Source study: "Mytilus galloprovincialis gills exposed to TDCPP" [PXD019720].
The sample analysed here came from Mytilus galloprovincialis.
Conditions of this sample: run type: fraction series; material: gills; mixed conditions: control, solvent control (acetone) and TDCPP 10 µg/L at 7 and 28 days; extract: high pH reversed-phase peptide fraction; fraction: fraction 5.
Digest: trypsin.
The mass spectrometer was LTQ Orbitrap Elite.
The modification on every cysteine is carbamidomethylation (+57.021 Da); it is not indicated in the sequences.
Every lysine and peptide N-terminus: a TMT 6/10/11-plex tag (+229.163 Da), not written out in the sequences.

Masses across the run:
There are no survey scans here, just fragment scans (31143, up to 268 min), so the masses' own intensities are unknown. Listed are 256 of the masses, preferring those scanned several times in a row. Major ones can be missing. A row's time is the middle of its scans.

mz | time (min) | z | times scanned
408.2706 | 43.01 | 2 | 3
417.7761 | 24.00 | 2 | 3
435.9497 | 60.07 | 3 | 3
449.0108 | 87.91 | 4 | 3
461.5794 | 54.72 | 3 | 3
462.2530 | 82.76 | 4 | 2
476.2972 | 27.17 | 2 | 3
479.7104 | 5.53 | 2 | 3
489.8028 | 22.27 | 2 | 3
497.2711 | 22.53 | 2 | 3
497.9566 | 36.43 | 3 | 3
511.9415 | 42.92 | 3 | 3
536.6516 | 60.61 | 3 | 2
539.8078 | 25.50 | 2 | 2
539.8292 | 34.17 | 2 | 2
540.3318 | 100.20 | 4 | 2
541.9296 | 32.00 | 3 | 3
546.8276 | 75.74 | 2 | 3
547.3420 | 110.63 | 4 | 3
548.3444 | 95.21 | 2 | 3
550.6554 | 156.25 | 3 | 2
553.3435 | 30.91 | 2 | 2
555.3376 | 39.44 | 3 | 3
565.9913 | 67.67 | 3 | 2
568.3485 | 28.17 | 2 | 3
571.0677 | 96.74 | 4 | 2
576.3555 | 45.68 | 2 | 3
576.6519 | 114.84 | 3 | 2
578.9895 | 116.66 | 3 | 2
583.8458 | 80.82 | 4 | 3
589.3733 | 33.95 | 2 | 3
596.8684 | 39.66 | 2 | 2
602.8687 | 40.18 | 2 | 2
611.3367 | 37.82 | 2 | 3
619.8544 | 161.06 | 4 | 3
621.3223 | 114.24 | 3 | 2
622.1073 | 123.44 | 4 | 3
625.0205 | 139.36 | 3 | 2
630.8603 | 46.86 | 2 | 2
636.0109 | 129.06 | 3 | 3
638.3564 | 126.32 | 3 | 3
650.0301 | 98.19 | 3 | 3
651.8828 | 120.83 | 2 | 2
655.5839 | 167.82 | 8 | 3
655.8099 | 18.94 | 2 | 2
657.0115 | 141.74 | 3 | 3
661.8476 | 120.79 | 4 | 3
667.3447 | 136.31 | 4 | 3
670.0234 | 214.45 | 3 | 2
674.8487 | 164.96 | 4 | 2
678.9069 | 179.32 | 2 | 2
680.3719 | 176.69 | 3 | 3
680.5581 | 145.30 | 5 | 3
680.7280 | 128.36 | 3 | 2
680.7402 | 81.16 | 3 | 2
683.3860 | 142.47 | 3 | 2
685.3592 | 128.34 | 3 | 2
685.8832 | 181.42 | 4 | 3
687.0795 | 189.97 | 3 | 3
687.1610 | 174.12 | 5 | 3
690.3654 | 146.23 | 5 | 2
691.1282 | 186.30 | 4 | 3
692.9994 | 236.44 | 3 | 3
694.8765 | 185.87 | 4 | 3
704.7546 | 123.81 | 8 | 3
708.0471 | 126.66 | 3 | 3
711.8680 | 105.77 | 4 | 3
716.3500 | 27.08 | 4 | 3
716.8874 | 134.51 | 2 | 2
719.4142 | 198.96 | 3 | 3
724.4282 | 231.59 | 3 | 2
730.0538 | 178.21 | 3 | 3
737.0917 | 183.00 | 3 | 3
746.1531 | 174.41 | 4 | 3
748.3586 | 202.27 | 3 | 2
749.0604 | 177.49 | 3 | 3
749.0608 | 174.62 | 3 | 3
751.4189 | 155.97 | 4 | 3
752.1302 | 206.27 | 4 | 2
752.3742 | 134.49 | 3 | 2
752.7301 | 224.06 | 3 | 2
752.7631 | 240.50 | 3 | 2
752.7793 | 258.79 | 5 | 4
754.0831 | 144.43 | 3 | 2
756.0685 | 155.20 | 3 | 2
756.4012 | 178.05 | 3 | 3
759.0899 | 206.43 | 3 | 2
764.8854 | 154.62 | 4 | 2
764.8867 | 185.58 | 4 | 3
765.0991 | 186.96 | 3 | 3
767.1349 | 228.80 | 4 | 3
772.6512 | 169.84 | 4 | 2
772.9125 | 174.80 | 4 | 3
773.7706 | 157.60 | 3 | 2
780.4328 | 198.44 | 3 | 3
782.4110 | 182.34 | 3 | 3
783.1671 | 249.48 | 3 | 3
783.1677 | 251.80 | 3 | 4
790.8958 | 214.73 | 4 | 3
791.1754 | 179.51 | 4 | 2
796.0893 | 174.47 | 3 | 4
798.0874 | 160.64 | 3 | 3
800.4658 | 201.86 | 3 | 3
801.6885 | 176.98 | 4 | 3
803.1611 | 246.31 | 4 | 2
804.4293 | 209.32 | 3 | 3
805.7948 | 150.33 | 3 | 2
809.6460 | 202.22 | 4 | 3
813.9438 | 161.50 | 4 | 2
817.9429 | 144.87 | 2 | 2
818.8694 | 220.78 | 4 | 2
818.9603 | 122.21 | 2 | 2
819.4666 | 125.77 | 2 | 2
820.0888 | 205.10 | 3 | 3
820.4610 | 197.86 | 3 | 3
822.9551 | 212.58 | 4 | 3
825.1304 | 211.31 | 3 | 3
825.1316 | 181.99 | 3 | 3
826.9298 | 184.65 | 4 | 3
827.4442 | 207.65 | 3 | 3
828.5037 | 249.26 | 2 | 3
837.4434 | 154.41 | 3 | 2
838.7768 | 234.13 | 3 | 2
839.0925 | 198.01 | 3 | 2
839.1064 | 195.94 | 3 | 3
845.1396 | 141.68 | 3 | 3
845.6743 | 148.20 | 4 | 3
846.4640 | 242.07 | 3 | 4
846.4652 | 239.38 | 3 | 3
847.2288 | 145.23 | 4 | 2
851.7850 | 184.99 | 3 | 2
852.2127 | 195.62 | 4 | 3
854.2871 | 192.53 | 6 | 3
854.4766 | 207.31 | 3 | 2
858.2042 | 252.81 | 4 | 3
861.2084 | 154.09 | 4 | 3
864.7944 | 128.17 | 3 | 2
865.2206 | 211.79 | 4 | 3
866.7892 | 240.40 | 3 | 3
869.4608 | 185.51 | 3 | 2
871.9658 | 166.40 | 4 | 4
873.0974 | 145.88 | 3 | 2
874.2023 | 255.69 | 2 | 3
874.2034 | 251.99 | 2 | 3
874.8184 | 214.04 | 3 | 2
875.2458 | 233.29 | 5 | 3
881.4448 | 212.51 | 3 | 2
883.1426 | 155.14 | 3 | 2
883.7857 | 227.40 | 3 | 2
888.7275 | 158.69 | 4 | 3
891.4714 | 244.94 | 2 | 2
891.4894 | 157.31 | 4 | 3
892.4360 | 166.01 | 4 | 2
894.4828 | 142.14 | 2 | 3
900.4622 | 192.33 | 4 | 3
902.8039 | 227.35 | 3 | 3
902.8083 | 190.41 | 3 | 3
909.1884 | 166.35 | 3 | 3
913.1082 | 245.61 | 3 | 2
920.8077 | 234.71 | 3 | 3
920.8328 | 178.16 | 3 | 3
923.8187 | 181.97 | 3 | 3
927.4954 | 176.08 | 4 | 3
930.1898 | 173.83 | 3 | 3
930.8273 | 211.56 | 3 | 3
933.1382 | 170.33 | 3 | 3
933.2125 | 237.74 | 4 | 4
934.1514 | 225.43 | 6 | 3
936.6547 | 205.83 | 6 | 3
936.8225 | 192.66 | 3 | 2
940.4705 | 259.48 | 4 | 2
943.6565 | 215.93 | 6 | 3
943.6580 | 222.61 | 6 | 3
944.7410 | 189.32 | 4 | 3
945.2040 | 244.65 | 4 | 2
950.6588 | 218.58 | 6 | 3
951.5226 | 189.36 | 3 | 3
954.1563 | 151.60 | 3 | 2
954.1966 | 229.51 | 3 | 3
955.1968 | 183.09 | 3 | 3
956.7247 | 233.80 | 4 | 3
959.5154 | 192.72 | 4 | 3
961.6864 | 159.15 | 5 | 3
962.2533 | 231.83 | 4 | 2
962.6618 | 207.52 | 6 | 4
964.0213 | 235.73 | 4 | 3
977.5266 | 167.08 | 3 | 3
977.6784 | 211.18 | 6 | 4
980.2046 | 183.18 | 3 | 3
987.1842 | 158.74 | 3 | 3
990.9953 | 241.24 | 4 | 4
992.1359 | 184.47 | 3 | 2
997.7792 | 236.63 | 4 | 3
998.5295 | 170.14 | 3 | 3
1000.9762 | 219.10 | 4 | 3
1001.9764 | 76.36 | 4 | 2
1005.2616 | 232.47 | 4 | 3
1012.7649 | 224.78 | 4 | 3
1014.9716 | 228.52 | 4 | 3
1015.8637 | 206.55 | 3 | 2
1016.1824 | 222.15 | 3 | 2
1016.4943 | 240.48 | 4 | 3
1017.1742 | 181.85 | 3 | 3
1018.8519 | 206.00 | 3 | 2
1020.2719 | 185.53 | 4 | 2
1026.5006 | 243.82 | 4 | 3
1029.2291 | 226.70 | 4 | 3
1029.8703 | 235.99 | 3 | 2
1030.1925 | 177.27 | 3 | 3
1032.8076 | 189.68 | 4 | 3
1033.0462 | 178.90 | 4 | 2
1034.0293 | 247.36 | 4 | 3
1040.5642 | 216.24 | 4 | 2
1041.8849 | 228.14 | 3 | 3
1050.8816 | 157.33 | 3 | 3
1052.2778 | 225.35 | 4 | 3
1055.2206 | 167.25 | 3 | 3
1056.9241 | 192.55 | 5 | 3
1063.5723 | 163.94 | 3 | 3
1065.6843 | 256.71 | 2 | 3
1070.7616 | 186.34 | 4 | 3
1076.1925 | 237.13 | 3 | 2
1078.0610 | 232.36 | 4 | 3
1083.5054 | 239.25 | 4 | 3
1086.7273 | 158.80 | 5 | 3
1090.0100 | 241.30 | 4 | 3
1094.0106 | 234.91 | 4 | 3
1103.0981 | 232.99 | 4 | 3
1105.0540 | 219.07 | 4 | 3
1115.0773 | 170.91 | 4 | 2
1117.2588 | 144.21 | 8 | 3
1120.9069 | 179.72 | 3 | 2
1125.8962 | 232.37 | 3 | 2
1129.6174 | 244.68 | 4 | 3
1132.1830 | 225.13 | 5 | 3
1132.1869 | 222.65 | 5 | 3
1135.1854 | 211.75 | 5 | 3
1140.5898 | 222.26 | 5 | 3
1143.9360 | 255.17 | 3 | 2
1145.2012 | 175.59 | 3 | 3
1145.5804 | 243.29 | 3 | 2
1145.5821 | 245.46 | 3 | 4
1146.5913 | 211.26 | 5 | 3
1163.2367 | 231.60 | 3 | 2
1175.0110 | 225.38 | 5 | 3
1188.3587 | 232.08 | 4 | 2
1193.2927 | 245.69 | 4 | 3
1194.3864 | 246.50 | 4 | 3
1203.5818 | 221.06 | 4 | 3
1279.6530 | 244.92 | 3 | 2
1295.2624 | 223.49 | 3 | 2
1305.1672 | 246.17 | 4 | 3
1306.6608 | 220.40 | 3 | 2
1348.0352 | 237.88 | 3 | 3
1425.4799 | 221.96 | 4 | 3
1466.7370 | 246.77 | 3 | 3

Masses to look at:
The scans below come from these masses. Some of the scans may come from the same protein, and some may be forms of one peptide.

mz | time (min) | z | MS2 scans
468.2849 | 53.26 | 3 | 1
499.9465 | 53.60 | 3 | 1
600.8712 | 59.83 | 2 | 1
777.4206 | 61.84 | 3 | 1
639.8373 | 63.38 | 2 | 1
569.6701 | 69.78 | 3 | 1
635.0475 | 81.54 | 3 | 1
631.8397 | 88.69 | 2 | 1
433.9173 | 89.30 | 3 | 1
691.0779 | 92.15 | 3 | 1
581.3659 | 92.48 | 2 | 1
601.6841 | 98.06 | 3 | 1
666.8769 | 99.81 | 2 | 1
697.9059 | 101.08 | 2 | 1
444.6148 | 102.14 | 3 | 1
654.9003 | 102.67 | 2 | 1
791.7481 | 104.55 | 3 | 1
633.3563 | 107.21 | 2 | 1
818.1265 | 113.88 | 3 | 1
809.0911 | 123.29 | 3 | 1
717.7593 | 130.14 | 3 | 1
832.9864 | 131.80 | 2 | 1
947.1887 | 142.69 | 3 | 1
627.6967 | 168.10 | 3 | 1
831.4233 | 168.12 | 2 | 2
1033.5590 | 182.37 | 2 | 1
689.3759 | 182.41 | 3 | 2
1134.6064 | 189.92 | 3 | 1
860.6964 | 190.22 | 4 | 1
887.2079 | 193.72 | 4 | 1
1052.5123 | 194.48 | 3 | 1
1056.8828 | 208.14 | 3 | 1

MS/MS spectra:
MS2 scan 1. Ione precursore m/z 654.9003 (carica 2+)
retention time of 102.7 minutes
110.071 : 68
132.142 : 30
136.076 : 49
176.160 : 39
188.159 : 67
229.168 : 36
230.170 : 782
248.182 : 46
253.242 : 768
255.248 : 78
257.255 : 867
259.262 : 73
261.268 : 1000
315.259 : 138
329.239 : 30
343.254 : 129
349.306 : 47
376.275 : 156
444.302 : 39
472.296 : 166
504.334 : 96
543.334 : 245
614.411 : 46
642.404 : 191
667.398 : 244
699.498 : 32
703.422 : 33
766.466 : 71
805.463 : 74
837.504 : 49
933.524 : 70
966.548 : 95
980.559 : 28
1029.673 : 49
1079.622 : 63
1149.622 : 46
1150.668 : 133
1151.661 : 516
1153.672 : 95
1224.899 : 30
Labelled peaks: 136.076 [immonium Y]; 230.170 [intact tag]; 315.259 [a1]; 343.254 [b1]; 376.275 [y1]; 444.302 [a2]; 472.296 [b2]; 504.334 [y2]; 543.334 [b3]; 614.411 [a4]; 642.404 [b4]; 667.398 [y3]; 766.466 [y4]; 805.463 [b5]; 837.504 [y5]; 933.524 [b6]; 966.548 [y6]
Suggested sequence: IEAVYQK (confident, 99%)
Source protein: Rna-binding 15-like protein (AM593_10285, A0A3L5TR60)

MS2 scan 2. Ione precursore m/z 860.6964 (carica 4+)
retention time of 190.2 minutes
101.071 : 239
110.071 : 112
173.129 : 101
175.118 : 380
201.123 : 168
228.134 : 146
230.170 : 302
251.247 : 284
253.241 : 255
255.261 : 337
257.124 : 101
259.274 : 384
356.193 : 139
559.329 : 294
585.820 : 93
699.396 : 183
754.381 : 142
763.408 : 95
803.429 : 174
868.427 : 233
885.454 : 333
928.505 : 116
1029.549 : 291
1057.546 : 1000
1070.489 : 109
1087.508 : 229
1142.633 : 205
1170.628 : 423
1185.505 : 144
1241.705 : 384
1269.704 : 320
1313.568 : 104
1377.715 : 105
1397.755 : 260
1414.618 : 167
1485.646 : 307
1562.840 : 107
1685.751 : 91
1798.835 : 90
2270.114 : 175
Labelled peaks: 101.071 [immonium Q]; 173.129 [internal LS-CO]; 175.118 [y1]; 201.123 [internal LS]; 228.134 [internal VQ]; 230.170 [intact tag]; 257.124 [internal QQ]; 356.193 [internal VQQ]; 559.329 [y4]; 585.820 [b8²⁺]; 699.396 [b4]; 754.381 [y6-NH3]; 763.408 [b11²⁺]; 868.427 [y7-NH3]; 885.454 [y7]; 928.505 [b6]; 1029.549 [a7]; 1057.546 [b7]; 1070.489 [y9-NH3]; 1087.508 [y9]; 1142.633 [a8]; 1170.628 [b8]; 1185.505 [y10-NH3]; 1241.705 [a9]; 1269.704 [b9]; 1313.568 [y11-NH3]; 1397.755 [b10]; 1414.618 [y12-NH3]; 1485.646 [y13-NH3]; 1798.835 [y16-NH3]; 2270.114 [y20]
Suggested sequence: RPTDTQELVQQVLSLATQDSDNPDLRDR (fairly confident, 90%)
Source protein: AP-1 complex subunit beta-1 (MGAL_10B027472, A0A8B6DB68)

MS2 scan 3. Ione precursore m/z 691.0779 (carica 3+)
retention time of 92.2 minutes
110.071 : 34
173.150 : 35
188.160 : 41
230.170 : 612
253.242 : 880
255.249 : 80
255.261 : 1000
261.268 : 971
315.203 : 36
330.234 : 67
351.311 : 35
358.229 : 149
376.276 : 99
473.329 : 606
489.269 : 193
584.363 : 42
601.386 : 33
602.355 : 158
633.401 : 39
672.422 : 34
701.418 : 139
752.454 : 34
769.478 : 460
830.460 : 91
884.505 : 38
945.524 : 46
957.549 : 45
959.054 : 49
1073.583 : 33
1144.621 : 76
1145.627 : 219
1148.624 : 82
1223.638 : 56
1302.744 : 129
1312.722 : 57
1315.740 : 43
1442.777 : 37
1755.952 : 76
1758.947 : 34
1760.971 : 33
Labelled peaks: 230.170 [intact tag]; 330.234 [a1]; 358.229 [b1]; 376.276 [y1]; 473.329 [y2]; 489.269 [b2]; 584.363 [y3-NH3]; 601.386 [y3]; 602.355 [b3]; 672.422 [y4]; 701.418 [b4]; 752.454 [y5-NH3]; 769.478 [y5]; 830.460 [b5]; 884.505 [y6]; 1302.744 [b7]
Suggested sequence: QMIVEKDPAQPK (confident, 99%)
Source protein: Peroxin-19 (MGAL_10B046529, A0A8B6H8H9)

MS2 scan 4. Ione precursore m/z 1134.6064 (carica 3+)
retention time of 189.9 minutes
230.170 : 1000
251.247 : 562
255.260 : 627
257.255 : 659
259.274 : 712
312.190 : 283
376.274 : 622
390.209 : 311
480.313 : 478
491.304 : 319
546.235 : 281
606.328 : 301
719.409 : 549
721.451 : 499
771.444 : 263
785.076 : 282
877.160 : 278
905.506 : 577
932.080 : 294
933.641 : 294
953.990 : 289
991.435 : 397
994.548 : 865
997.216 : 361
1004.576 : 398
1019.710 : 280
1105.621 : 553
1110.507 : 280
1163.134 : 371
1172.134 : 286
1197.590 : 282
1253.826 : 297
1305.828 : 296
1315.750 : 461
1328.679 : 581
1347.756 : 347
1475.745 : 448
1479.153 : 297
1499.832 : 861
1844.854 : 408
Labelled peaks: 230.170 [intact tag]; 312.190 [internal PLT]; 376.274 [y1]; 480.313 [b2]; 491.304 [y2]; 606.328 [y3]; 719.409 [y4]; 721.451 [b4]; 905.506 [y6]; 994.548 [b7]; 1004.576 [y7]; 1105.621 [y8]; 1197.590 [b9-NH3]; 1315.750 [y10]; 1328.679 [b10]; 1475.745 [b11]; 1499.832 [y12]
Suggested sequence: LHLQGTDYGNFLANEPSPLTVSVIDDK (confident, 99%)
Source protein: V-type proton ATPase subunit (MGAL_10B042945, A0A8B6G7D2)

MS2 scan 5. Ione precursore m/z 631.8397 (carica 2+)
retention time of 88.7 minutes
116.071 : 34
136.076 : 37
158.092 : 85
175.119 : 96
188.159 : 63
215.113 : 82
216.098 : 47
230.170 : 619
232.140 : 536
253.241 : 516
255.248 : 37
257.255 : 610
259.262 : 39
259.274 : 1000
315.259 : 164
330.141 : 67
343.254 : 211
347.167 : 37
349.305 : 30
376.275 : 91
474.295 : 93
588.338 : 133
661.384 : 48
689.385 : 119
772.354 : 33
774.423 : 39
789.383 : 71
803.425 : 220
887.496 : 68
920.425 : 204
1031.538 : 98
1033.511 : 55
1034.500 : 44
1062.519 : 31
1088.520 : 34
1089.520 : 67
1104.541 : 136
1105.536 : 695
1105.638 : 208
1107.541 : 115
Labelled peaks: 158.092 [y1-NH3]; 175.119 [y1]; 215.113 [y2-NH3]; 230.170 [intact tag]; 232.140 [y2]; 315.259 [a1]; 330.141 [y3-NH3]; 343.254 [b1]; 347.167 [y3]; 474.295 [b2]; 588.338 [b3]; 689.385 [b4]; 772.354 [y7-NH3]; 789.383 [y7]; 803.425 [b5]; 920.425 [y8]; 1031.538 [b7]
Suggested sequence: IMNTNIDGR (confident, 99%)
Source protein: Small ribosomal subunit protein uS13 (MGAL_10B015393, A0A8B6G0N3)

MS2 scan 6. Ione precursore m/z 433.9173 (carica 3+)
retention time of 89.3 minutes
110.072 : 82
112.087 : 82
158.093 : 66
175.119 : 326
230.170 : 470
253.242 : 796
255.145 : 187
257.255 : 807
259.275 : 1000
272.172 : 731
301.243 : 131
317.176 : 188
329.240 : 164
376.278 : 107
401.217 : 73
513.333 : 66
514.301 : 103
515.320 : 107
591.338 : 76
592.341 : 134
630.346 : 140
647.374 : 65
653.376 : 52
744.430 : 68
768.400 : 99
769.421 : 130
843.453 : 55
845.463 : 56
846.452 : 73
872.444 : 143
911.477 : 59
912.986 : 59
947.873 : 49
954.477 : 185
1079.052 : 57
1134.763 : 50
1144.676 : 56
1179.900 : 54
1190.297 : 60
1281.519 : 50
Labelled peaks: 112.087 [immonium R-NH3]; 158.093 [y1-NH3]; 175.119 [y1]; 230.170 [intact tag]; 255.145 [y2-NH3]; 272.172 [y2]; 301.243 [a1]; 329.240 [b1]; 401.217 [y3]; 514.301 [y4]; 515.320 [b2]; 630.346 [b3]; 653.376 [y5-NH3]; 768.400 [y6-NH3]; 769.421 [b4-NH3]; 954.477 [y7-NH3]
Suggested sequence: VWDRIEPR (confident, 99%)
Source protein: Formyltetrahydrofolate dehydrogenase (MGAL_10B092201A, A0A8B6EX80)

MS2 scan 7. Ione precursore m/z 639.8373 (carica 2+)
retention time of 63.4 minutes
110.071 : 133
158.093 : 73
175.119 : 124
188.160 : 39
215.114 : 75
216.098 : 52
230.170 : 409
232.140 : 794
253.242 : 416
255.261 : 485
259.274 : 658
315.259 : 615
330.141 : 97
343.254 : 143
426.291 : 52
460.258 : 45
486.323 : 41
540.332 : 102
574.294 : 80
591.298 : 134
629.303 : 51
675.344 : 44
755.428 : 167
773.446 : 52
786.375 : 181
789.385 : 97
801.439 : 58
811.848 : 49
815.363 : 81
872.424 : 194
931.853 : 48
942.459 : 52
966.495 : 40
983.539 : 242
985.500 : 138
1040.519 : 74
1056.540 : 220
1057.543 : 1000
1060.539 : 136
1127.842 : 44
Against scan 5, the neutral mass is about 16.00 Da heavier. Recurring here: that scan's b1, y1, y2 and y7.
Labelled peaks: 158.093 [y1-NH3]; 175.119 [y1]; 215.114 [y2-NH3]; 230.170 [intact tag]; 232.140 [y2]; 315.259 [a1]; 330.141 [y3-NH3]; 343.254 [b1]; 426.291 [b2-CH4SO]; 540.332 [b3-CH4SO]; 574.294 [y5]; 675.344 [y6]; 755.428 [b5-CH4SO]; 789.385 [y7]; 872.424 [y8-CH4SO]; 983.539 [b7-CH4SO]
Suggested sequence: IM[Oxidation]NTNIDGR (confident, 99%)
Source protein: Small ribosomal subunit protein uS13 (MGAL_10B015393, A0A8B6G0N3)

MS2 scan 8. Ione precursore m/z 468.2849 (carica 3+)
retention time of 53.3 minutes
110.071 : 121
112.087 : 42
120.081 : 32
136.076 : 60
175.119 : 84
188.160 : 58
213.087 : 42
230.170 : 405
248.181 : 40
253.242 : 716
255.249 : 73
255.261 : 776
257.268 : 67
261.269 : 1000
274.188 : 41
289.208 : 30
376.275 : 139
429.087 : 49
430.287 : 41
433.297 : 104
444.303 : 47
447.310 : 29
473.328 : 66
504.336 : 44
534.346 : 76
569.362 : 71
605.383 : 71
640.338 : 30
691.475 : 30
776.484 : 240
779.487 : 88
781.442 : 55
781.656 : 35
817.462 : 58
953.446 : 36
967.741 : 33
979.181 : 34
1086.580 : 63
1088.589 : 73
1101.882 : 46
Labelled peaks: 112.087 [immonium R-NH3]; 230.170 [intact tag]; 289.208 [a1]; 376.275 [y1]; 430.287 [b2]; 433.297 [y2]; 534.346 [y3]; 569.362 [b3-NH3]; 605.383 [y4]; 781.442 [b5-NH3]; 817.462 [y6]
Suggested sequence: SIRPDATGK (fairly confident, 90%)
Source protein: Uncharacterized protein (MGAL_10B064854, A0A8B6CSW2)

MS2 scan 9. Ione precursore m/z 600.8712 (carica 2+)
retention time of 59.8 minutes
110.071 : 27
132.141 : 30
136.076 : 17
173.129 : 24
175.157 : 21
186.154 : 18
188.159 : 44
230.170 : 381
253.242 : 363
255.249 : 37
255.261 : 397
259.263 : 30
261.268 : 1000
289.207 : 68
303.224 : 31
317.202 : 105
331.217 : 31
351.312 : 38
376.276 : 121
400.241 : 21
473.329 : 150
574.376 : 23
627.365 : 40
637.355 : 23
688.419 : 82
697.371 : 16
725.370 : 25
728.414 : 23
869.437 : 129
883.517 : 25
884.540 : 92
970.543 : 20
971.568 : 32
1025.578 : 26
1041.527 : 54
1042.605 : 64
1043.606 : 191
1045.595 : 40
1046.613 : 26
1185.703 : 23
Labelled peaks: 230.170 [intact tag]; 289.207 [a1]; 317.202 [b1]; 376.276 [y1]; 473.329 [y2]; 574.376 [y3]; 627.365 [b4]; 688.419 [y4]; 728.414 [b5]; 884.540 [y6]
Suggested sequence: SPVNTPK (confident, 99%)
Source protein: non-specific serine/threonine protein kinase (MGAL_10B013863, A0A8B6E3Z5)

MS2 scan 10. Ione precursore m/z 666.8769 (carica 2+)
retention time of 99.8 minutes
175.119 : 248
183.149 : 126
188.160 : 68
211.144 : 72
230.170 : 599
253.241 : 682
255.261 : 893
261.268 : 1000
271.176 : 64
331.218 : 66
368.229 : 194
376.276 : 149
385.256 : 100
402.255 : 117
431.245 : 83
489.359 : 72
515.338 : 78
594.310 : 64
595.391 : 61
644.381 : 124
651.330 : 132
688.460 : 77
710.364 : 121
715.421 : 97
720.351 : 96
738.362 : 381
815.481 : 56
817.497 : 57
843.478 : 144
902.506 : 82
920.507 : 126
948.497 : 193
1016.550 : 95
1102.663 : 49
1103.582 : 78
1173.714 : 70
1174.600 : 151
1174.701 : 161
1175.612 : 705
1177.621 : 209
Labelled peaks: 175.119 [y1]; 230.170 [intact tag]; 271.176 [y2-NH3]; 368.229 [y3-NH3]; 385.256 [y3]; 431.245 [b2]; 594.310 [b3]; 595.391 [y5]; 651.330 [b4]; 710.364 [a5]; 720.351 [b5-H2O]; 738.362 [b5]; 902.506 [y8]; 920.507 [a7]; 948.497 [b7]; 1016.550 [y9]
Suggested sequence: SNYGSPIPLR (confident, 99%)
Source protein: Proteasome subunit alpha type (MGAL_10B021000, A0A8B6CYK1)
Probably mixed in: TALEAQLK, 2+, precursor 666.42. Ions: 376.276 [y1]; 402.255 [b2]; 489.359 [y2]; 515.338 [b3]; 644.381 [b4]; 688.460 [y4]; 715.421 [b5]; 817.497 [y5]; 843.478 [b6]

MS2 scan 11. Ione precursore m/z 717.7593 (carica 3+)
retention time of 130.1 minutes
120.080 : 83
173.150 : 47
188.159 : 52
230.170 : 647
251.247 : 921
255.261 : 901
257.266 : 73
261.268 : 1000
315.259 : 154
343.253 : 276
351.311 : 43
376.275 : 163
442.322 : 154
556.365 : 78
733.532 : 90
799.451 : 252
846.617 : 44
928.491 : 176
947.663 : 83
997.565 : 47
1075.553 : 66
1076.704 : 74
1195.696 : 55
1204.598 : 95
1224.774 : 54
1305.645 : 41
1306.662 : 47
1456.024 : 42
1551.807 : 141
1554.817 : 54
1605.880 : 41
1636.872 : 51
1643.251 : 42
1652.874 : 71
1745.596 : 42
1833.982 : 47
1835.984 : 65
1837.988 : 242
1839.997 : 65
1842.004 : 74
Labelled peaks: 120.080 [immonium F]; 230.170 [intact tag]; 315.259 [a1]; 343.253 [b1]; 376.275 [y1]; 442.322 [b2]; 556.365 [b3]; 733.532 [y2]; 799.451 [b5]; 846.617 [y3]; 928.491 [b6]; 947.663 [y4]; 1075.553 [b7]; 1076.704 [y5]; 1204.598 [b8]; 1305.645 [b9]
Suggested sequence: LVNQDEFETLKK (leaning, 75%)

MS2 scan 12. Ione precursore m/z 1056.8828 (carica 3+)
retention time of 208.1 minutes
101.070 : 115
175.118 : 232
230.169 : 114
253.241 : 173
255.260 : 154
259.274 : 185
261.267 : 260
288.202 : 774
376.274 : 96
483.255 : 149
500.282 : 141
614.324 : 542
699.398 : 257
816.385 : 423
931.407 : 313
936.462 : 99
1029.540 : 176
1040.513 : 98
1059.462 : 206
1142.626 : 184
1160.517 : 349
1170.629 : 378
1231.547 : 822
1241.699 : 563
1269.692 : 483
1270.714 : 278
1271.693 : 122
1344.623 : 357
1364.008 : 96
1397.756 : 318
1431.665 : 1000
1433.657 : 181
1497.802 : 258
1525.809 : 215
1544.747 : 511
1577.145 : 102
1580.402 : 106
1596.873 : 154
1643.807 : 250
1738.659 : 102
Compared with scan 2, the neutral mass is about 271.13 Da lighter. Shared peaks include scan 2's b4, b8, b9, b10 and y1. Moved by the same mass: scan 2's y4 to 288.202 (y2 here), y7 to 614.324 (y5 here), y9 to 816.385 (y7 here).
Labelled peaks: 101.070 [immonium Q]; 175.118 [y1]; 230.169 [intact tag]; 288.202 [y2]; 483.255 [y4-NH3]; 500.282 [y4]; 614.324 [y5]; 699.398 [b4]; 816.385 [y7]; 931.407 [y8]; 1040.513 [b7-NH3]; 1059.462 [y9]; 1142.626 [a8]; 1160.517 [y10]; 1170.629 [b8]; 1231.547 [y11]; 1241.699 [a9]; 1269.692 [b9]; 1344.623 [y12]; 1397.756 [b10]; 1431.665 [y13]; 1525.809 [b11]; 1544.747 [y14]; 1643.807 [y15]
Suggested sequence: RPTDTQELVQQVLSLATQDSDNPDLR (confident, 99%)
Source protein: AP-1 complex subunit beta-1 (MGAL_10B027472, A0A8B6DB68)

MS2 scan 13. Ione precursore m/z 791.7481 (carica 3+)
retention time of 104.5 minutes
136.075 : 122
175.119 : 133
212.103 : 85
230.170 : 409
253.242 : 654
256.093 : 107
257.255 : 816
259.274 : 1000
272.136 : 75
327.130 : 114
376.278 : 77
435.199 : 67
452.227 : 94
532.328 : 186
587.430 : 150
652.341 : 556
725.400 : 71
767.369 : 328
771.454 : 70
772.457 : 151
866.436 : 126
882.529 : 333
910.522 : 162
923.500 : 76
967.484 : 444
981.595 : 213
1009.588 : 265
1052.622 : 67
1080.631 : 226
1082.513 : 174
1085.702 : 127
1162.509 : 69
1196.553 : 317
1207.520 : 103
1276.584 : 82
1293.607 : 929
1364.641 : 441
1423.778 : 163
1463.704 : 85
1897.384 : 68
Labelled peaks: 136.075 [immonium Y]; 175.119 [y1]; 212.103 [internal PN]; 230.170 [intact tag]; 272.136 [y2-NH3]; 327.130 [internal PND]; 435.199 [y3-NH3]; 452.227 [y3]; 587.430 [b1]; 652.341 [y5]; 767.369 [y6]; 866.436 [y7]; 882.529 [a3]; 910.522 [b3]; 967.484 [y8]; 981.595 [a4]; 1009.588 [b4]; 1080.631 [b5]; 1082.513 [y9]; 1196.553 [y10]; 1276.584 [y11-NH3]; 1293.607 [y11]; 1364.641 [y12]; 1463.704 [y13]
Suggested sequence: KCYVAPNDTVDSIYNR (confident, 99%)
Source protein: Formyltetrahydrofolate dehydrogenase (MGAL_10B092201A, A0A8B6EX80)

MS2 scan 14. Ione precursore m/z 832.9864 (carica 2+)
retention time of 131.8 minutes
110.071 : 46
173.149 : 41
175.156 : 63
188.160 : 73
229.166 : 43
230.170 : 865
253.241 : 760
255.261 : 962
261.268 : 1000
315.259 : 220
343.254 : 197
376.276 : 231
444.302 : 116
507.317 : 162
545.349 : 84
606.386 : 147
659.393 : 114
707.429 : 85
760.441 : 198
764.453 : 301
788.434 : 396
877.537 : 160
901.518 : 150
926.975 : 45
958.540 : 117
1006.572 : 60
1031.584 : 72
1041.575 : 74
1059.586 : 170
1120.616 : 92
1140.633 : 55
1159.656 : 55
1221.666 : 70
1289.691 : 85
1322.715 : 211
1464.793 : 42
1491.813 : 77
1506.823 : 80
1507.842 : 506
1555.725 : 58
Labelled peaks: 230.170 [intact tag]; 315.259 [a1]; 343.254 [b1]; 376.276 [y1]; 444.302 [b2]; 507.317 [y2]; 545.349 [b3]; 606.386 [y3]; 659.393 [b4]; 707.429 [y4]; 760.441 [a5]; 764.453 [y5]; 788.434 [b5]; 877.537 [y6]; 901.518 [b6]; 958.540 [b7]; 1006.572 [y7]; 1041.575 [b8-H2O]; 1059.586 [b8]; 1120.616 [y8]; 1221.666 [y9]; 1289.691 [b10]; 1322.715 [y10]
Suggested sequence: ITTNELGTVMK (confident, 99%)
Source protein: EF-hand domain-containing protein (MGAL_10B058419, A0A8B6FTZ1)

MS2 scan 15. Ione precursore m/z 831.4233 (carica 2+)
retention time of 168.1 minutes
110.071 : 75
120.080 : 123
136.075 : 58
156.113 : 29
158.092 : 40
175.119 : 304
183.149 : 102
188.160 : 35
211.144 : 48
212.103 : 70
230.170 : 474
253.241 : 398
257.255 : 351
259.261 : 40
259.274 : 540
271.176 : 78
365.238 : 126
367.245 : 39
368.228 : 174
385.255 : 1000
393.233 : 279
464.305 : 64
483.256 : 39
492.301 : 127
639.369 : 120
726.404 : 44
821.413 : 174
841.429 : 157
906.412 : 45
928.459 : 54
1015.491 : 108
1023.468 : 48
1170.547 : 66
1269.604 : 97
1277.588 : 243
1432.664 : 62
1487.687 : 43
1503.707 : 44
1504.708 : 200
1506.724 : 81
Labelled peaks: 120.080 [immonium F]; 136.075 [immonium Y]; 158.092 [y1-NH3]; 175.119 [y1]; 183.149 [internal PL-CO]; 211.144 [internal PL]; 230.170 [intact tag]; 271.176 [y2-NH3]; 365.238 [a1]; 367.245 [y3-H2O]; 368.228 [y3-NH3]; 385.255 [y3]; 393.233 [b1]; 464.305 [a2]; 483.256 [y4-NH3]; 492.301 [b2]; 639.369 [b3]; 726.404 [b4]; 821.413 [y7]; 841.429 [b5]; 928.459 [b6]; 1015.491 [b7]; 1023.468 [y9]; 1170.547 [y10]; 1269.604 [y11]; 1277.588 [b9]
Suggested sequence: YVFSDSSFDPLR (confident, 99%)
Source protein: Uncharacterized protein (MGAL_10B066069, A0A8B6GT18)

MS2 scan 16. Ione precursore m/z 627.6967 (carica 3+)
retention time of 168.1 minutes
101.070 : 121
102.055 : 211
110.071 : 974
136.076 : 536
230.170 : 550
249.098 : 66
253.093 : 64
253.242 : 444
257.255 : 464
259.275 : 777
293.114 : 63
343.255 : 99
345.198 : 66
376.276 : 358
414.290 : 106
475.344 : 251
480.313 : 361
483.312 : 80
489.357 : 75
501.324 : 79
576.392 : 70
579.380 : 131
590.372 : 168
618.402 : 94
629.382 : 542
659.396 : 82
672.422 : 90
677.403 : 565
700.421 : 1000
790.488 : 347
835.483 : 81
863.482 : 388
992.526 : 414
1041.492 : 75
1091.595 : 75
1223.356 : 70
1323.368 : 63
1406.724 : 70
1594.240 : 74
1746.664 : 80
Labelled peaks: 101.070 [immonium Q]; 102.055 [immonium E]; 136.076 [immonium Y]; 230.170 [intact tag]; 293.114 [internal YE]; 376.276 [y1]; 414.290 [b2]; 475.344 [y2]; 483.312 [b3-H2O]; 501.324 [b3]; 590.372 [y3]; 629.382 [b4]; 659.396 [y4-H2O]; 672.422 [a5]; 677.403 [y4]; 700.421 [b5]; 790.488 [y5]; 835.483 [a6]; 863.482 [b6]; 992.526 [b7]; 1091.595 [b8]
Suggested sequence: AISQAYEVLSDVK (confident, 99%)
Source protein: DnaJ homolog subfamily A member 1 (MGAL_10B072769, A0A8B6BTV6)

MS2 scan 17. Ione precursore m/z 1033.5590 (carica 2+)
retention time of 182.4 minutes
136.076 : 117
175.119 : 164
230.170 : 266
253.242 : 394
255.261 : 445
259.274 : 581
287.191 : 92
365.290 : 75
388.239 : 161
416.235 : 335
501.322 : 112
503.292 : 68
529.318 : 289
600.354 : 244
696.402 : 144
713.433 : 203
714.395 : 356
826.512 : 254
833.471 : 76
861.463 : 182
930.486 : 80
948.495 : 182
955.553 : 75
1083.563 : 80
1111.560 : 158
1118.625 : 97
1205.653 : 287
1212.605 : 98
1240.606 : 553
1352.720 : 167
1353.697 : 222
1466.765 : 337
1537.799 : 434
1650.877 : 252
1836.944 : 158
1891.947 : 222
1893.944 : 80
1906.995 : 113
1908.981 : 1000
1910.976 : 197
Labelled peaks: 136.076 [immonium Y]; 175.119 [y1]; 230.170 [intact tag]; 287.191 [b1]; 388.239 [a2]; 416.235 [b2]; 501.322 [a3]; 503.292 [y4]; 529.318 [b3]; 600.354 [b4]; 696.402 [y6-NH3]; 713.433 [y6]; 714.395 [b5]; 826.512 [y7]; 833.471 [a6]; 861.463 [b6]; 930.486 [b7-H2O]; 948.495 [b7]; 955.553 [y8]; 1083.563 [a8]; 1111.560 [b8]; 1118.625 [y9]; 1205.653 [y10]; 1212.605 [a9]; 1240.606 [b9]; 1352.720 [y11]; 1353.697 [b10]; 1466.765 [y12]; 1537.799 [y13]
Suggested sequence: GELANFSYELPISQIR (confident, 99%)
Source protein: EDR1/CTR1/ARMC3-like peptidase-like domain-containing protein (MGAL_10B053277, A0A8B6FWK6)

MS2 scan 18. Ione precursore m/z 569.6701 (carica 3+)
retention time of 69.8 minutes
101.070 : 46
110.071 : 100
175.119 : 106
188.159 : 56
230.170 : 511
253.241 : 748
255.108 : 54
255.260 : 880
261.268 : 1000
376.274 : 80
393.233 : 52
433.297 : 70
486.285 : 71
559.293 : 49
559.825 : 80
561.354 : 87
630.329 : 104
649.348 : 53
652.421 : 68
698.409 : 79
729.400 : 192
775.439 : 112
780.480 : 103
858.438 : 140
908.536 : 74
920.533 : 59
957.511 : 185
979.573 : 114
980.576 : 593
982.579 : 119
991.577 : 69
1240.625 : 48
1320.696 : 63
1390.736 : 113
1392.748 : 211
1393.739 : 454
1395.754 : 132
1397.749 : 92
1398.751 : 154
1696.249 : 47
Labelled peaks: 101.070 [immonium Q]; 175.119 [y1]; 230.170 [intact tag]; 393.233 [b1]; 559.293 [y5]; 630.329 [y6]; 729.400 [y7]; 858.438 [y8]; 957.511 [y9]
Suggested sequence: YKVEVAAQANR (fairly confident, 90%)
Source protein: 14-3-3 protein gamma/eta (MGAL_10B084759, A0A8B6CDR3)

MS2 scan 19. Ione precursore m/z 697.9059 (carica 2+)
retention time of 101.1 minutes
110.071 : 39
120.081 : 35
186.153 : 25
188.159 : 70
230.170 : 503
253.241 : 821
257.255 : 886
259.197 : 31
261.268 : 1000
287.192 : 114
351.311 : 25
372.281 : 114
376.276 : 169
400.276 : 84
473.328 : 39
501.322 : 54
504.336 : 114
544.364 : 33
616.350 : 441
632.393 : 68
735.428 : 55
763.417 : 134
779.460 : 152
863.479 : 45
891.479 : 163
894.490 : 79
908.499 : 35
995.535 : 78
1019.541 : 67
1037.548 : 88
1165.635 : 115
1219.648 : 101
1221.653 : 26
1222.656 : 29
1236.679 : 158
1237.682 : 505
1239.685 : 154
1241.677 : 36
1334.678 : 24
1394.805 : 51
Labelled peaks: 120.081 [immonium F]; 230.170 [intact tag]; 259.197 [a1]; 287.192 [b1]; 372.281 [a2]; 376.276 [y1]; 400.276 [b2]; 473.328 [a3]; 501.322 [b3]; 504.336 [y2]; 616.350 [b4]; 632.393 [y3]; 735.428 [a5]; 763.417 [b5]; 779.460 [y4]; 863.479 [a6]; 891.479 [b6]; 894.490 [y5]; 995.535 [y6]; 1019.541 [b7]; 1394.805 [parent]
Suggested sequence: GLTDFQQK (confident, 99%)
Source protein: Hsp90 chaperone protein kinase-targeting subunit (MGAL_10B003765, A0A8B6E8R1)

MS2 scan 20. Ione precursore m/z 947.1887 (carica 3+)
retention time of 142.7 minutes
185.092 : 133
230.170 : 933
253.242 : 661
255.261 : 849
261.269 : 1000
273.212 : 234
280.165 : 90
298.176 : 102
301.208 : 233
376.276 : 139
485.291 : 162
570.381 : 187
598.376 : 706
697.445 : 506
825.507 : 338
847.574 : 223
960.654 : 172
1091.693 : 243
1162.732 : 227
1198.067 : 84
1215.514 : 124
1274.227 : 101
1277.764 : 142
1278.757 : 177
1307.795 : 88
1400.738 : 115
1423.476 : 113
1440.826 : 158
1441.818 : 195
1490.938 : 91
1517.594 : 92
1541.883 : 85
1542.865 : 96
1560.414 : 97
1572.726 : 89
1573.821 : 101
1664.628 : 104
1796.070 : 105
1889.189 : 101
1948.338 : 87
Labelled peaks: 230.170 [intact tag]; 273.212 [a1]; 280.165 [internal PSI-H2O]; 298.176 [internal PSI]; 301.208 [b1]; 376.276 [y1]; 485.291 [b3]; 570.381 [a4]; 598.376 [b4]; 697.445 [b5]; 825.507 [b6]; 847.574 [y3]; 960.654 [y4]; 1091.693 [y5]; 1162.732 [y6]; 1277.764 [y7]; 1278.757 [y7 M+1]; 1440.826 [y8]; 1441.818 [y8 M+1]; 1541.883 [y9]
Suggested sequence: APSIVQSEEGATYDAMLNKK (confident, 99%)
Source protein: Formyltetrahydrofolate dehydrogenase (MGAL_10B092201A, A0A8B6EX80)

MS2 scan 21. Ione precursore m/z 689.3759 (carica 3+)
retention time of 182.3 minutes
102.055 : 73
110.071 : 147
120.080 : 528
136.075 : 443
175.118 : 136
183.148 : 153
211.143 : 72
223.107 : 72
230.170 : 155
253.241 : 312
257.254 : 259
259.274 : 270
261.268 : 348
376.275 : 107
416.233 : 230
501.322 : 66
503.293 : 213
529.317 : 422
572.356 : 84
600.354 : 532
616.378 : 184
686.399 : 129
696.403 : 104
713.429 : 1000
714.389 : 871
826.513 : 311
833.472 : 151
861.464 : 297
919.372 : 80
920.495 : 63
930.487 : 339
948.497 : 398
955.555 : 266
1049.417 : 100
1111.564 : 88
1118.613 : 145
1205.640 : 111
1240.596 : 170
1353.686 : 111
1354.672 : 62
Same neutral mass as scan 17, at another charge and at about the same time. Shared peaks include that scan's b10, y1, y4, y6, y7, y8, y9 and y10.
Labelled peaks: 102.055 [immonium E]; 120.080 [immonium F]; 136.075 [immonium Y]; 175.118 [y1]; 183.148 [internal LP-CO]; 211.143 [internal LP]; 230.170 [intact tag]; 416.233 [b2]; 501.322 [a3]; 503.293 [y4]; 529.317 [b3]; 572.356 [a4]; 600.354 [b4]; 616.378 [y5]; 686.399 [a5]; 696.403 [y6-NH3]; 713.429 [y6]; 714.389 [b5]; 826.513 [y7]; 833.472 [a6]; 861.464 [b6]; 920.495 [a7]; 930.487 [b7-H2O]; 948.497 [b7]; 955.555 [y8]; 1111.564 [b8]; 1118.613 [y9]; 1205.640 [y10]; 1240.596 [b9]; 1353.686 [b10]
Suggested sequence: GELANFSYELPISQIR (confident, 99%)
Source protein: EDR1/CTR1/ARMC3-like peptidase-like domain-containing protein (MGAL_10B053277, A0A8B6FWK6)

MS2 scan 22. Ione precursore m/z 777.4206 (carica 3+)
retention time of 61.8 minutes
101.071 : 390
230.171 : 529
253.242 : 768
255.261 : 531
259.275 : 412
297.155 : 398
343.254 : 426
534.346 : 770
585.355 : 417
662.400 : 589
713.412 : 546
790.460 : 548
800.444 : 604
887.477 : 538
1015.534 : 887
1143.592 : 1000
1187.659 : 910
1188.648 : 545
Labelled peaks: 101.071 [immonium Q]; 230.171 [intact tag]; 297.155 [internal QPA]; 343.254 [b1]; 534.346 [y3]; 585.355 [b4]; 662.400 [y4]; 713.412 [b5]; 790.460 [y5]; 800.444 [b6]; 887.477 [b7]; 1015.534 [b8]; 1143.592 [b9]; 1187.659 [y9]
Suggested sequence: IAGNQSSQQPAQTQQASK (confident, 99%)
Source protein: Signal recognition particle subunit SRP19 (MGAL_10B028554, A0A8B6C3V3)

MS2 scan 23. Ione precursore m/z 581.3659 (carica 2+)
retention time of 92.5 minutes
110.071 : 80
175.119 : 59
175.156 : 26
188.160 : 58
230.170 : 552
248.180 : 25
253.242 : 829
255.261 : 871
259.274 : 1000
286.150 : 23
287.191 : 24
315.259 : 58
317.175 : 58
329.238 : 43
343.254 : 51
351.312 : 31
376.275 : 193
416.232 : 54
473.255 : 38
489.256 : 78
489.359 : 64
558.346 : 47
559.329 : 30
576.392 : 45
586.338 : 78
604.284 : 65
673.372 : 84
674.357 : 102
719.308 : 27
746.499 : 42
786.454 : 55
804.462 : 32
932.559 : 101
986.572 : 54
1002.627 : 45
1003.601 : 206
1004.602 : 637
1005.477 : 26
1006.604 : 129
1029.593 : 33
Labelled peaks: 230.170 [intact tag]; 287.191 [b1]; 376.275 [y1]; 416.232 [b2]; 489.359 [y2]; 673.372 [b5]; 746.499 [y5]; 786.454 [b6]
Suggested sequence: GESAVIK (tentative, 60%)

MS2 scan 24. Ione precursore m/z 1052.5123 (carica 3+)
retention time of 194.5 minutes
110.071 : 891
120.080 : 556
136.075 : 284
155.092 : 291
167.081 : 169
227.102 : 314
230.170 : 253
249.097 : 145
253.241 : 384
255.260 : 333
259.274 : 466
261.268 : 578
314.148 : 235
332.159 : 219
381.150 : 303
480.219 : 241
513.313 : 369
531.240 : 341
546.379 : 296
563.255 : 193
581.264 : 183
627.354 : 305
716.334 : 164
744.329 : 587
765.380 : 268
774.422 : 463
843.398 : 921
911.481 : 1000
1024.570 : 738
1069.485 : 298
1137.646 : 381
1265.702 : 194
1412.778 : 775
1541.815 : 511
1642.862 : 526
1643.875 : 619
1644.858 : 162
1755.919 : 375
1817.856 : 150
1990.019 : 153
Labelled peaks: 120.080 [immonium F]; 136.075 [immonium Y]; 230.170 [intact tag]; 546.379 [y3]; 765.380 [b4]
Suggested sequence: FVECVQGSFTGYDPNTCGFVDGLK (tentative, 60%)
Source protein: Uncharacterized protein (MGAL_10B007154, A0A8B6E653), if the peptide is right

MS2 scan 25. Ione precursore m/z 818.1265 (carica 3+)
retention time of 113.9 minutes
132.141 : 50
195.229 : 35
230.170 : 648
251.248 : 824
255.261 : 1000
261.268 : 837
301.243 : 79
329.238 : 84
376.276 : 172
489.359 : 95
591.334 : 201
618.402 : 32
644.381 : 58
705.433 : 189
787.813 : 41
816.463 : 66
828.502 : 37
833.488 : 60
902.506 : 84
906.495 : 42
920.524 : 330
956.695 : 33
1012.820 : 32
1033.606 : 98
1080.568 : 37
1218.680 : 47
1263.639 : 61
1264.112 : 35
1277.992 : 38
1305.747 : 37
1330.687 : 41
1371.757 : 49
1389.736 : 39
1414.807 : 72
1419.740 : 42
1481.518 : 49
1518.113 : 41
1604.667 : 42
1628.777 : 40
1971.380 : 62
Labelled peaks: 230.170 [intact tag]; 301.243 [a1]; 329.238 [b1]; 376.276 [y1]; 489.359 [y2]; 591.334 [b3]; 618.402 [y3]; 705.433 [y4]; 816.463 [y5-NH3]; 833.488 [y5]; 902.506 [y6-H2O]; 920.524 [y6]; 1033.606 [y7]; 1218.680 [y9]; 1371.757 [y11-H2O]; 1389.736 [y11]; 1419.740 [b9]
Suggested sequence: VFDKDGNGQISQSELK (confident, 99%)
Source protein: EF-hand domain-containing protein (MGAL_10B058419, A0A8B6FTZ1)

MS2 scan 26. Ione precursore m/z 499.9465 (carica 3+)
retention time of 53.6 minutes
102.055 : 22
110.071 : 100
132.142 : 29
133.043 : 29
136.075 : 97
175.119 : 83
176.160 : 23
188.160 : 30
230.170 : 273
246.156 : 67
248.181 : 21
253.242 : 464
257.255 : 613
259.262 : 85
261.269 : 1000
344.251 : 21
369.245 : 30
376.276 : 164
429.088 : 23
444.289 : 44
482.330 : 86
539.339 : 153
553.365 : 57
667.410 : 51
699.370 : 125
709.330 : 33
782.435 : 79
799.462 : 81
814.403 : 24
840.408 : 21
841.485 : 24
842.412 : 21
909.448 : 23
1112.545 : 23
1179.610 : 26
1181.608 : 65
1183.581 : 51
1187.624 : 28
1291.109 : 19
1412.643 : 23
Labelled peaks: 133.043 [immonium C(cam)]; 136.075 [immonium Y]; 230.170 [intact tag]; 376.276 [y1]; 482.330 [b2-NH3]; 539.339 [y2]; 553.365 [b3-NH3]; 667.410 [b4-NH3]; 699.370 [y3]; 782.435 [b5-NH3]; 799.462 [b5]; 814.403 [y4]
Suggested sequence: RLANDCYK (confident, 99%)
Source protein: Phospholipase A2 (MGAL_10B092306A, A0A8B6BLZ3)

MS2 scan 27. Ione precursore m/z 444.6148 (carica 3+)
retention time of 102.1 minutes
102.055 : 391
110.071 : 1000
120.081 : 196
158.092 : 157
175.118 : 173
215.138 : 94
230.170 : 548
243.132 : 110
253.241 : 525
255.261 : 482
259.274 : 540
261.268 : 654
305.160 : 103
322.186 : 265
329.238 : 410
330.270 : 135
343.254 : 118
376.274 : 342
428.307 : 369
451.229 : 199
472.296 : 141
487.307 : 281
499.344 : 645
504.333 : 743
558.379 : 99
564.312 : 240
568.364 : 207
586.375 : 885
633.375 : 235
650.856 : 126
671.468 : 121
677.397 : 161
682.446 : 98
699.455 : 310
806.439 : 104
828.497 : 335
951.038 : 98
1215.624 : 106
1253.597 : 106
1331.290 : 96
Labelled peaks: 102.055 [immonium E]; 230.170 [intact tag]; 329.238 [b1]; 376.274 [y1]; 428.307 [b2]; 487.307 [y2-NH3]; 499.344 [b3]; 504.333 [y2]; 558.379 [a4]; 568.364 [b4-H2O]; 586.375 [b4]; 633.375 [y3]; 671.468 [a5]; 699.455 [b5]; 828.497 [b6]
Suggested sequence: VVASLEQK (confident, 99%)
Source protein: 14-3-3 protein gamma/eta (MGAL_10B084759, A0A8B6CDR3)

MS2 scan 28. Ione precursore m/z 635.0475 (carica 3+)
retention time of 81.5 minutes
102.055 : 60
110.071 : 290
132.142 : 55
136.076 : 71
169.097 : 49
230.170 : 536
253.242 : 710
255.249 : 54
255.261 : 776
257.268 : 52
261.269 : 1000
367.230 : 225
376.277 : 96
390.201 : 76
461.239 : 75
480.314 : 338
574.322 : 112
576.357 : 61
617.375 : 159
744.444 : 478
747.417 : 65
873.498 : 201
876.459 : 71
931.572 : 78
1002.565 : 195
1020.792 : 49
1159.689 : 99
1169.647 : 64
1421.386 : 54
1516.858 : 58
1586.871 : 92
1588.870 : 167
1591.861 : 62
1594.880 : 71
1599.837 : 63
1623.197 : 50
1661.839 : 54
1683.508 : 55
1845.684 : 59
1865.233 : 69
Labelled peaks: 102.055 [immonium E]; 230.170 [intact tag]; 376.277 [y1]; 390.201 [b1]; 461.239 [b2]; 574.322 [b3]; 576.357 [y3]; 744.444 [y5]; 873.498 [y6]; 931.572 [b4]; 1159.689 [b6]
Suggested sequence: CAIKVEPAAEK (confident, 99%)
Source protein: AP-1 complex subunit beta-1 (MGAL_10B027472, A0A8B6DB68)

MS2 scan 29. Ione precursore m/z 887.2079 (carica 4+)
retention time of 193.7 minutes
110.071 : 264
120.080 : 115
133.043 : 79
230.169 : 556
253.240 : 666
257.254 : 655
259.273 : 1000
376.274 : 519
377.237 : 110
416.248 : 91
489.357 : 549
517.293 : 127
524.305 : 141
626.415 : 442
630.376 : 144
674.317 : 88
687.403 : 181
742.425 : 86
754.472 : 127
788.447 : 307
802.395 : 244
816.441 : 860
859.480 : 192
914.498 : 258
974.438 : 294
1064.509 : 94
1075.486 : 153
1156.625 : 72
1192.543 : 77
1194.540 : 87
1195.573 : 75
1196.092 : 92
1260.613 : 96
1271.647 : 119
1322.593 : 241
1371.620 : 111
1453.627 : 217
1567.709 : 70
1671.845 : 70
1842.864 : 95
Labelled peaks: 110.071 [immonium H]; 120.080 [immonium F]; 133.043 [immonium C(cam)]; 230.169 [intact tag]; 376.274 [y1]; 377.237 [b1]; 489.357 [y2]; 524.305 [b2]; 626.415 [y3]; 754.472 [y4]; 802.395 [b4]; 914.498 [y5]; 974.438 [b6]; 1075.486 [b7]; 1156.625 [y7]; 1195.573 [b17²⁺]; 1271.647 [y8]; 1671.845 [y12]
Suggested sequence: FFYDGDTLKDVDAETVDELCQHLK (confident, 99%)
Source protein: Uncharacterized protein (MGAL_10B007154, A0A8B6E653)

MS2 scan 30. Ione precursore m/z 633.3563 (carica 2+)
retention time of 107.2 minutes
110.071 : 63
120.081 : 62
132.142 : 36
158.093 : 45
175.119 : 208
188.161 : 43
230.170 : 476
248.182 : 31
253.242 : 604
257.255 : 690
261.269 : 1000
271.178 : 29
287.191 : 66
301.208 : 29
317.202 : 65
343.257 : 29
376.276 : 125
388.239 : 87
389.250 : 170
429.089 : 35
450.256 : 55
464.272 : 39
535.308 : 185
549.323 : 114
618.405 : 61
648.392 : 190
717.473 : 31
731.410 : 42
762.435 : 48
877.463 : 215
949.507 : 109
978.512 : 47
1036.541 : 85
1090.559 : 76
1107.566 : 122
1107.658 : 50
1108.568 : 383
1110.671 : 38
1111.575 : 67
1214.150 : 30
Labelled peaks: 120.081 [immonium F]; 158.093 [y1-NH3]; 175.119 [y1]; 230.170 [intact tag]; 271.178 [y2-NH3]; 317.202 [b1]; 388.239 [b2]; 389.250 [y3]; 535.308 [b3]; 648.392 [b4]; 731.410 [y6]; 762.435 [b5]; 877.463 [b6]; 949.507 [y8]; 978.512 [b7]
Suggested sequence: SAFINDTLR (confident, 99%)
Source protein: Protein CWC15 (MGAL_10B017151, A0A8B6DKK5)

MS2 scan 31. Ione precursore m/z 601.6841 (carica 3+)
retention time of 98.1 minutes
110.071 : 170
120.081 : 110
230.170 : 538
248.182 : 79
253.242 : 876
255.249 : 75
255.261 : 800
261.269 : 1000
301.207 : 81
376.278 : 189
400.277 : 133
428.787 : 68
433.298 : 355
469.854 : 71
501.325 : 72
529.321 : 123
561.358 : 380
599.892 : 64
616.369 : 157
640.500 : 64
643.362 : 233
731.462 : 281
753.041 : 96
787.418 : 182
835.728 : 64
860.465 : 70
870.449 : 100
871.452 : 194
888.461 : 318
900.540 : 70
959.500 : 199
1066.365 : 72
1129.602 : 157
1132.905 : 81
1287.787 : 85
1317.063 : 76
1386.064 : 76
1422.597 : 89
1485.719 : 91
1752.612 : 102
Labelled peaks: 230.170 [intact tag]; 301.207 [b1]; 376.278 [y1]; 400.277 [b2]; 433.298 [y2]; 501.325 [a3]; 529.321 [b3]; 561.358 [y3]; 643.362 [b4]; 731.462 [y5]; 787.418 [b6]; 860.465 [a7]; 870.449 [b7-H2O]; 888.461 [b7]; 959.500 [b8]; 1129.602 [b10]
Suggested sequence: AVENSGTAIGIQGK (confident, 99%)
Source protein: Proteasome subunit alpha type (MGAL_10B021000, A0A8B6CYK1)

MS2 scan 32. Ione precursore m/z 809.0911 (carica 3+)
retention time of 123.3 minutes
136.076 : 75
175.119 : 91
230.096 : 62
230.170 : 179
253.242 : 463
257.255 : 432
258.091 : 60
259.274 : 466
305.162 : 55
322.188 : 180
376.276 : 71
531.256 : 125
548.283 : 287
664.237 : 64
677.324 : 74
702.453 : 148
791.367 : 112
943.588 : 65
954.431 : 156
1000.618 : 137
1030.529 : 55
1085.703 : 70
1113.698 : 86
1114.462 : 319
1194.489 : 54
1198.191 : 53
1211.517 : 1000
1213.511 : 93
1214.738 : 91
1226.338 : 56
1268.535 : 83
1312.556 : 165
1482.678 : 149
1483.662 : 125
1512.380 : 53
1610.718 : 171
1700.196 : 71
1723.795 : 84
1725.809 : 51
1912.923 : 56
Labelled peaks: 136.076 [immonium Y]; 175.119 [y1]; 230.096 [internal PC-CO]; 230.170 [intact tag]; 258.091 [internal PC]; 305.162 [y2-NH3]; 322.188 [y2]; 531.256 [y4-NH3]; 548.283 [y4]; 664.237 [internal PCYNE]; 677.324 [y5]; 702.453 [b2]; 791.367 [y6]; 943.588 [b4]; 954.431 [y7]; 1000.618 [b5]; 1085.703 [a6]; 1113.698 [b6]; 1114.462 [y8]; 1194.489 [y9-NH3]; 1211.517 [y9]; 1214.738 [b7]; 1312.556 [y10]; 1482.678 [y12]; 1610.718 [y13]; 1723.795 [y14]
Suggested sequence: KDIQGLTPCYNEPEFR (confident, 99%)
Source protein: Uncharacterized protein (MGAL_10B007154, A0A8B6E653)

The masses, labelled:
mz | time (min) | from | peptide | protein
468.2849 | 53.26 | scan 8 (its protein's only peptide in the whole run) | SIRPDATGK | Uncharacterized protein (A0A8B6CSW2) (rests on one peptide)
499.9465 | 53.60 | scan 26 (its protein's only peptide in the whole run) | RLANDCYK | Phospholipase A2 (A0A8B6BLZ3) (rests on one peptide)
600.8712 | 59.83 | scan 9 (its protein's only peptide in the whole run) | SPVNTPK | non-specific serine/threonine protein kinase (A0A8B6E3Z5) (rests on one peptide)
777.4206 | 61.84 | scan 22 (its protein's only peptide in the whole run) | IAGNQSSQQPAQTQQASK | Signal recognition particle subunit SRP19 (A0A8B6C3V3) (rests on one peptide)
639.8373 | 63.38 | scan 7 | IM[Oxidation]NTNIDGR | Small ribosomal subunit protein uS13 (A0A8B6G0N3)
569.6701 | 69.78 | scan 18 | YKVEVAAQANR | 14-3-3 protein gamma/eta (A0A8B6CDR3)
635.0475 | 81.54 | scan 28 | CAIKVEPAAEK | AP-1 complex subunit beta-1 (A0A8B6DB68)
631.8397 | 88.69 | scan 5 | IMNTNIDGR | Small ribosomal subunit protein uS13 (A0A8B6G0N3)
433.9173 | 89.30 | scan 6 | VWDRIEPR | Formyltetrahydrofolate dehydrogenase (A0A8B6EX80)
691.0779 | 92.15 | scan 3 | QMIVEKDPAQPK | Peroxin-19 (A0A8B6H8H9)
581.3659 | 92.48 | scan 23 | GESAVIK (uncertain) | -
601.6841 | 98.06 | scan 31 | AVENSGTAIGIQGK | Proteasome subunit alpha type (A0A8B6CYK1)
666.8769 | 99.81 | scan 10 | SNYGSPIPLR | Proteasome subunit alpha type (A0A8B6CYK1)
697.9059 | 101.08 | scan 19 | GLTDFQQK | Hsp90 chaperone protein kinase-targeting subunit (A0A8B6E8R1)
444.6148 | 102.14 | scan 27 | VVASLEQK | 14-3-3 protein gamma/eta (A0A8B6CDR3)
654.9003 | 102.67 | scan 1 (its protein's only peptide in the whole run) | IEAVYQK | Rna-binding 15-like protein (A0A3L5TR60) (rests on one peptide)
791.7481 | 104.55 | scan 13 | KCYVAPNDTVDSIYNR | Formyltetrahydrofolate dehydrogenase (A0A8B6EX80)
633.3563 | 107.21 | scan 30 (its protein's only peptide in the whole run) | SAFINDTLR | Protein CWC15 (A0A8B6DKK5) (rests on one peptide)
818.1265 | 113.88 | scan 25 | VFDKDGNGQISQSELK | EF-hand domain-containing protein (A0A8B6FTZ1)
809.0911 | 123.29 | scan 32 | KDIQGLTPCYNEPEFR | Uncharacterized protein (A0A8B6E653)
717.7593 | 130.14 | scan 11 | LVNQDEFETLKK (uncertain) | -
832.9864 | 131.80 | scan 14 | ITTNELGTVMK | EF-hand domain-containing protein (A0A8B6FTZ1)
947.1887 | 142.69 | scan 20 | APSIVQSEEGATYDAMLNKK | Formyltetrahydrofolate dehydrogenase (A0A8B6EX80)
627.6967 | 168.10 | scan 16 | AISQAYEVLSDVK | DnaJ homolog subfamily A member 1 (A0A8B6BTV6)
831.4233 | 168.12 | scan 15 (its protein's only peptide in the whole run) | YVFSDSSFDPLR | Uncharacterized protein (A0A8B6GT18) (rests on one peptide)
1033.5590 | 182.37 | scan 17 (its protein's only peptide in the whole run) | GELANFSYELPISQIR | EDR1/CTR1/ARMC3-like peptidase-like domain-containing protein (A0A8B6FWK6) (rests on one peptide)
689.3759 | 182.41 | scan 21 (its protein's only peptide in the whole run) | GELANFSYELPISQIR | EDR1/CTR1/ARMC3-like peptidase-like domain-containing protein (A0A8B6FWK6) (rests on one peptide)
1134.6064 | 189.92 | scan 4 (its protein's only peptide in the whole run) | LHLQGTDYGNFLANEPSPLTVSVIDDK | V-type proton ATPase subunit (A0A8B6G7D2) (rests on one peptide)
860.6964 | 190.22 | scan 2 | RPTDTQELVQQVLSLATQDSDNPDLRDR | AP-1 complex subunit beta-1 (A0A8B6DB68)
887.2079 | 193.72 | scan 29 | FFYDGDTLKDVDAETVDELCQHLK | Uncharacterized protein (A0A8B6E653)
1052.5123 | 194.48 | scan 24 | FVECVQGSFTGYDPNTCGFVDGLK (uncertain) | Uncharacterized protein (A0A8B6E653), if the peptide is right
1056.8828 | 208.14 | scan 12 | RPTDTQELVQQVLSLATQDSDNPDLR | AP-1 complex subunit beta-1 (A0A8B6DB68)

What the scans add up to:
- Scans 2, 12 and 28: 3 peptides of AP-1 complex subunit beta-1 (MGAL_10B027472, A0A8B6DB68). These scans cover residues 381-391 and 496-523 of its 685 residues.
- Scans 6, 13 and 20: 3 peptides of Formyltetrahydrofolate dehydrogenase (MGAL_10B092201A, A0A8B6EX80). These scans cover residues 171-186, 208-227 and 270-277 of its 845 residues.
- Scans 10 and 31: 2 peptides of Proteasome subunit alpha type (MGAL_10B021000, A0A8B6CYK1). These scans cover residues 30-43 and 101-110 of its 255 residues.
- Scans 14 and 25: 2 peptides of EF-hand domain-containing protein (MGAL_10B058419, A0A8B6FTZ1). These scans cover residues 28-38 and 93-108 of its 151 residues.
- Scans 18 and 27: 2 peptides of 14-3-3 protein gamma/eta (MGAL_10B084759, A0A8B6CDR3). These scans cover residues 63-70 and 133-143 of its 250 residues.
- Scans 29 and 32: 2 peptides of Uncharacterized protein (MGAL_10B007154, A0A8B6E653). These scans cover residues 41-64 and 98-113 of its 179 residues. Scan 24 may belong here too.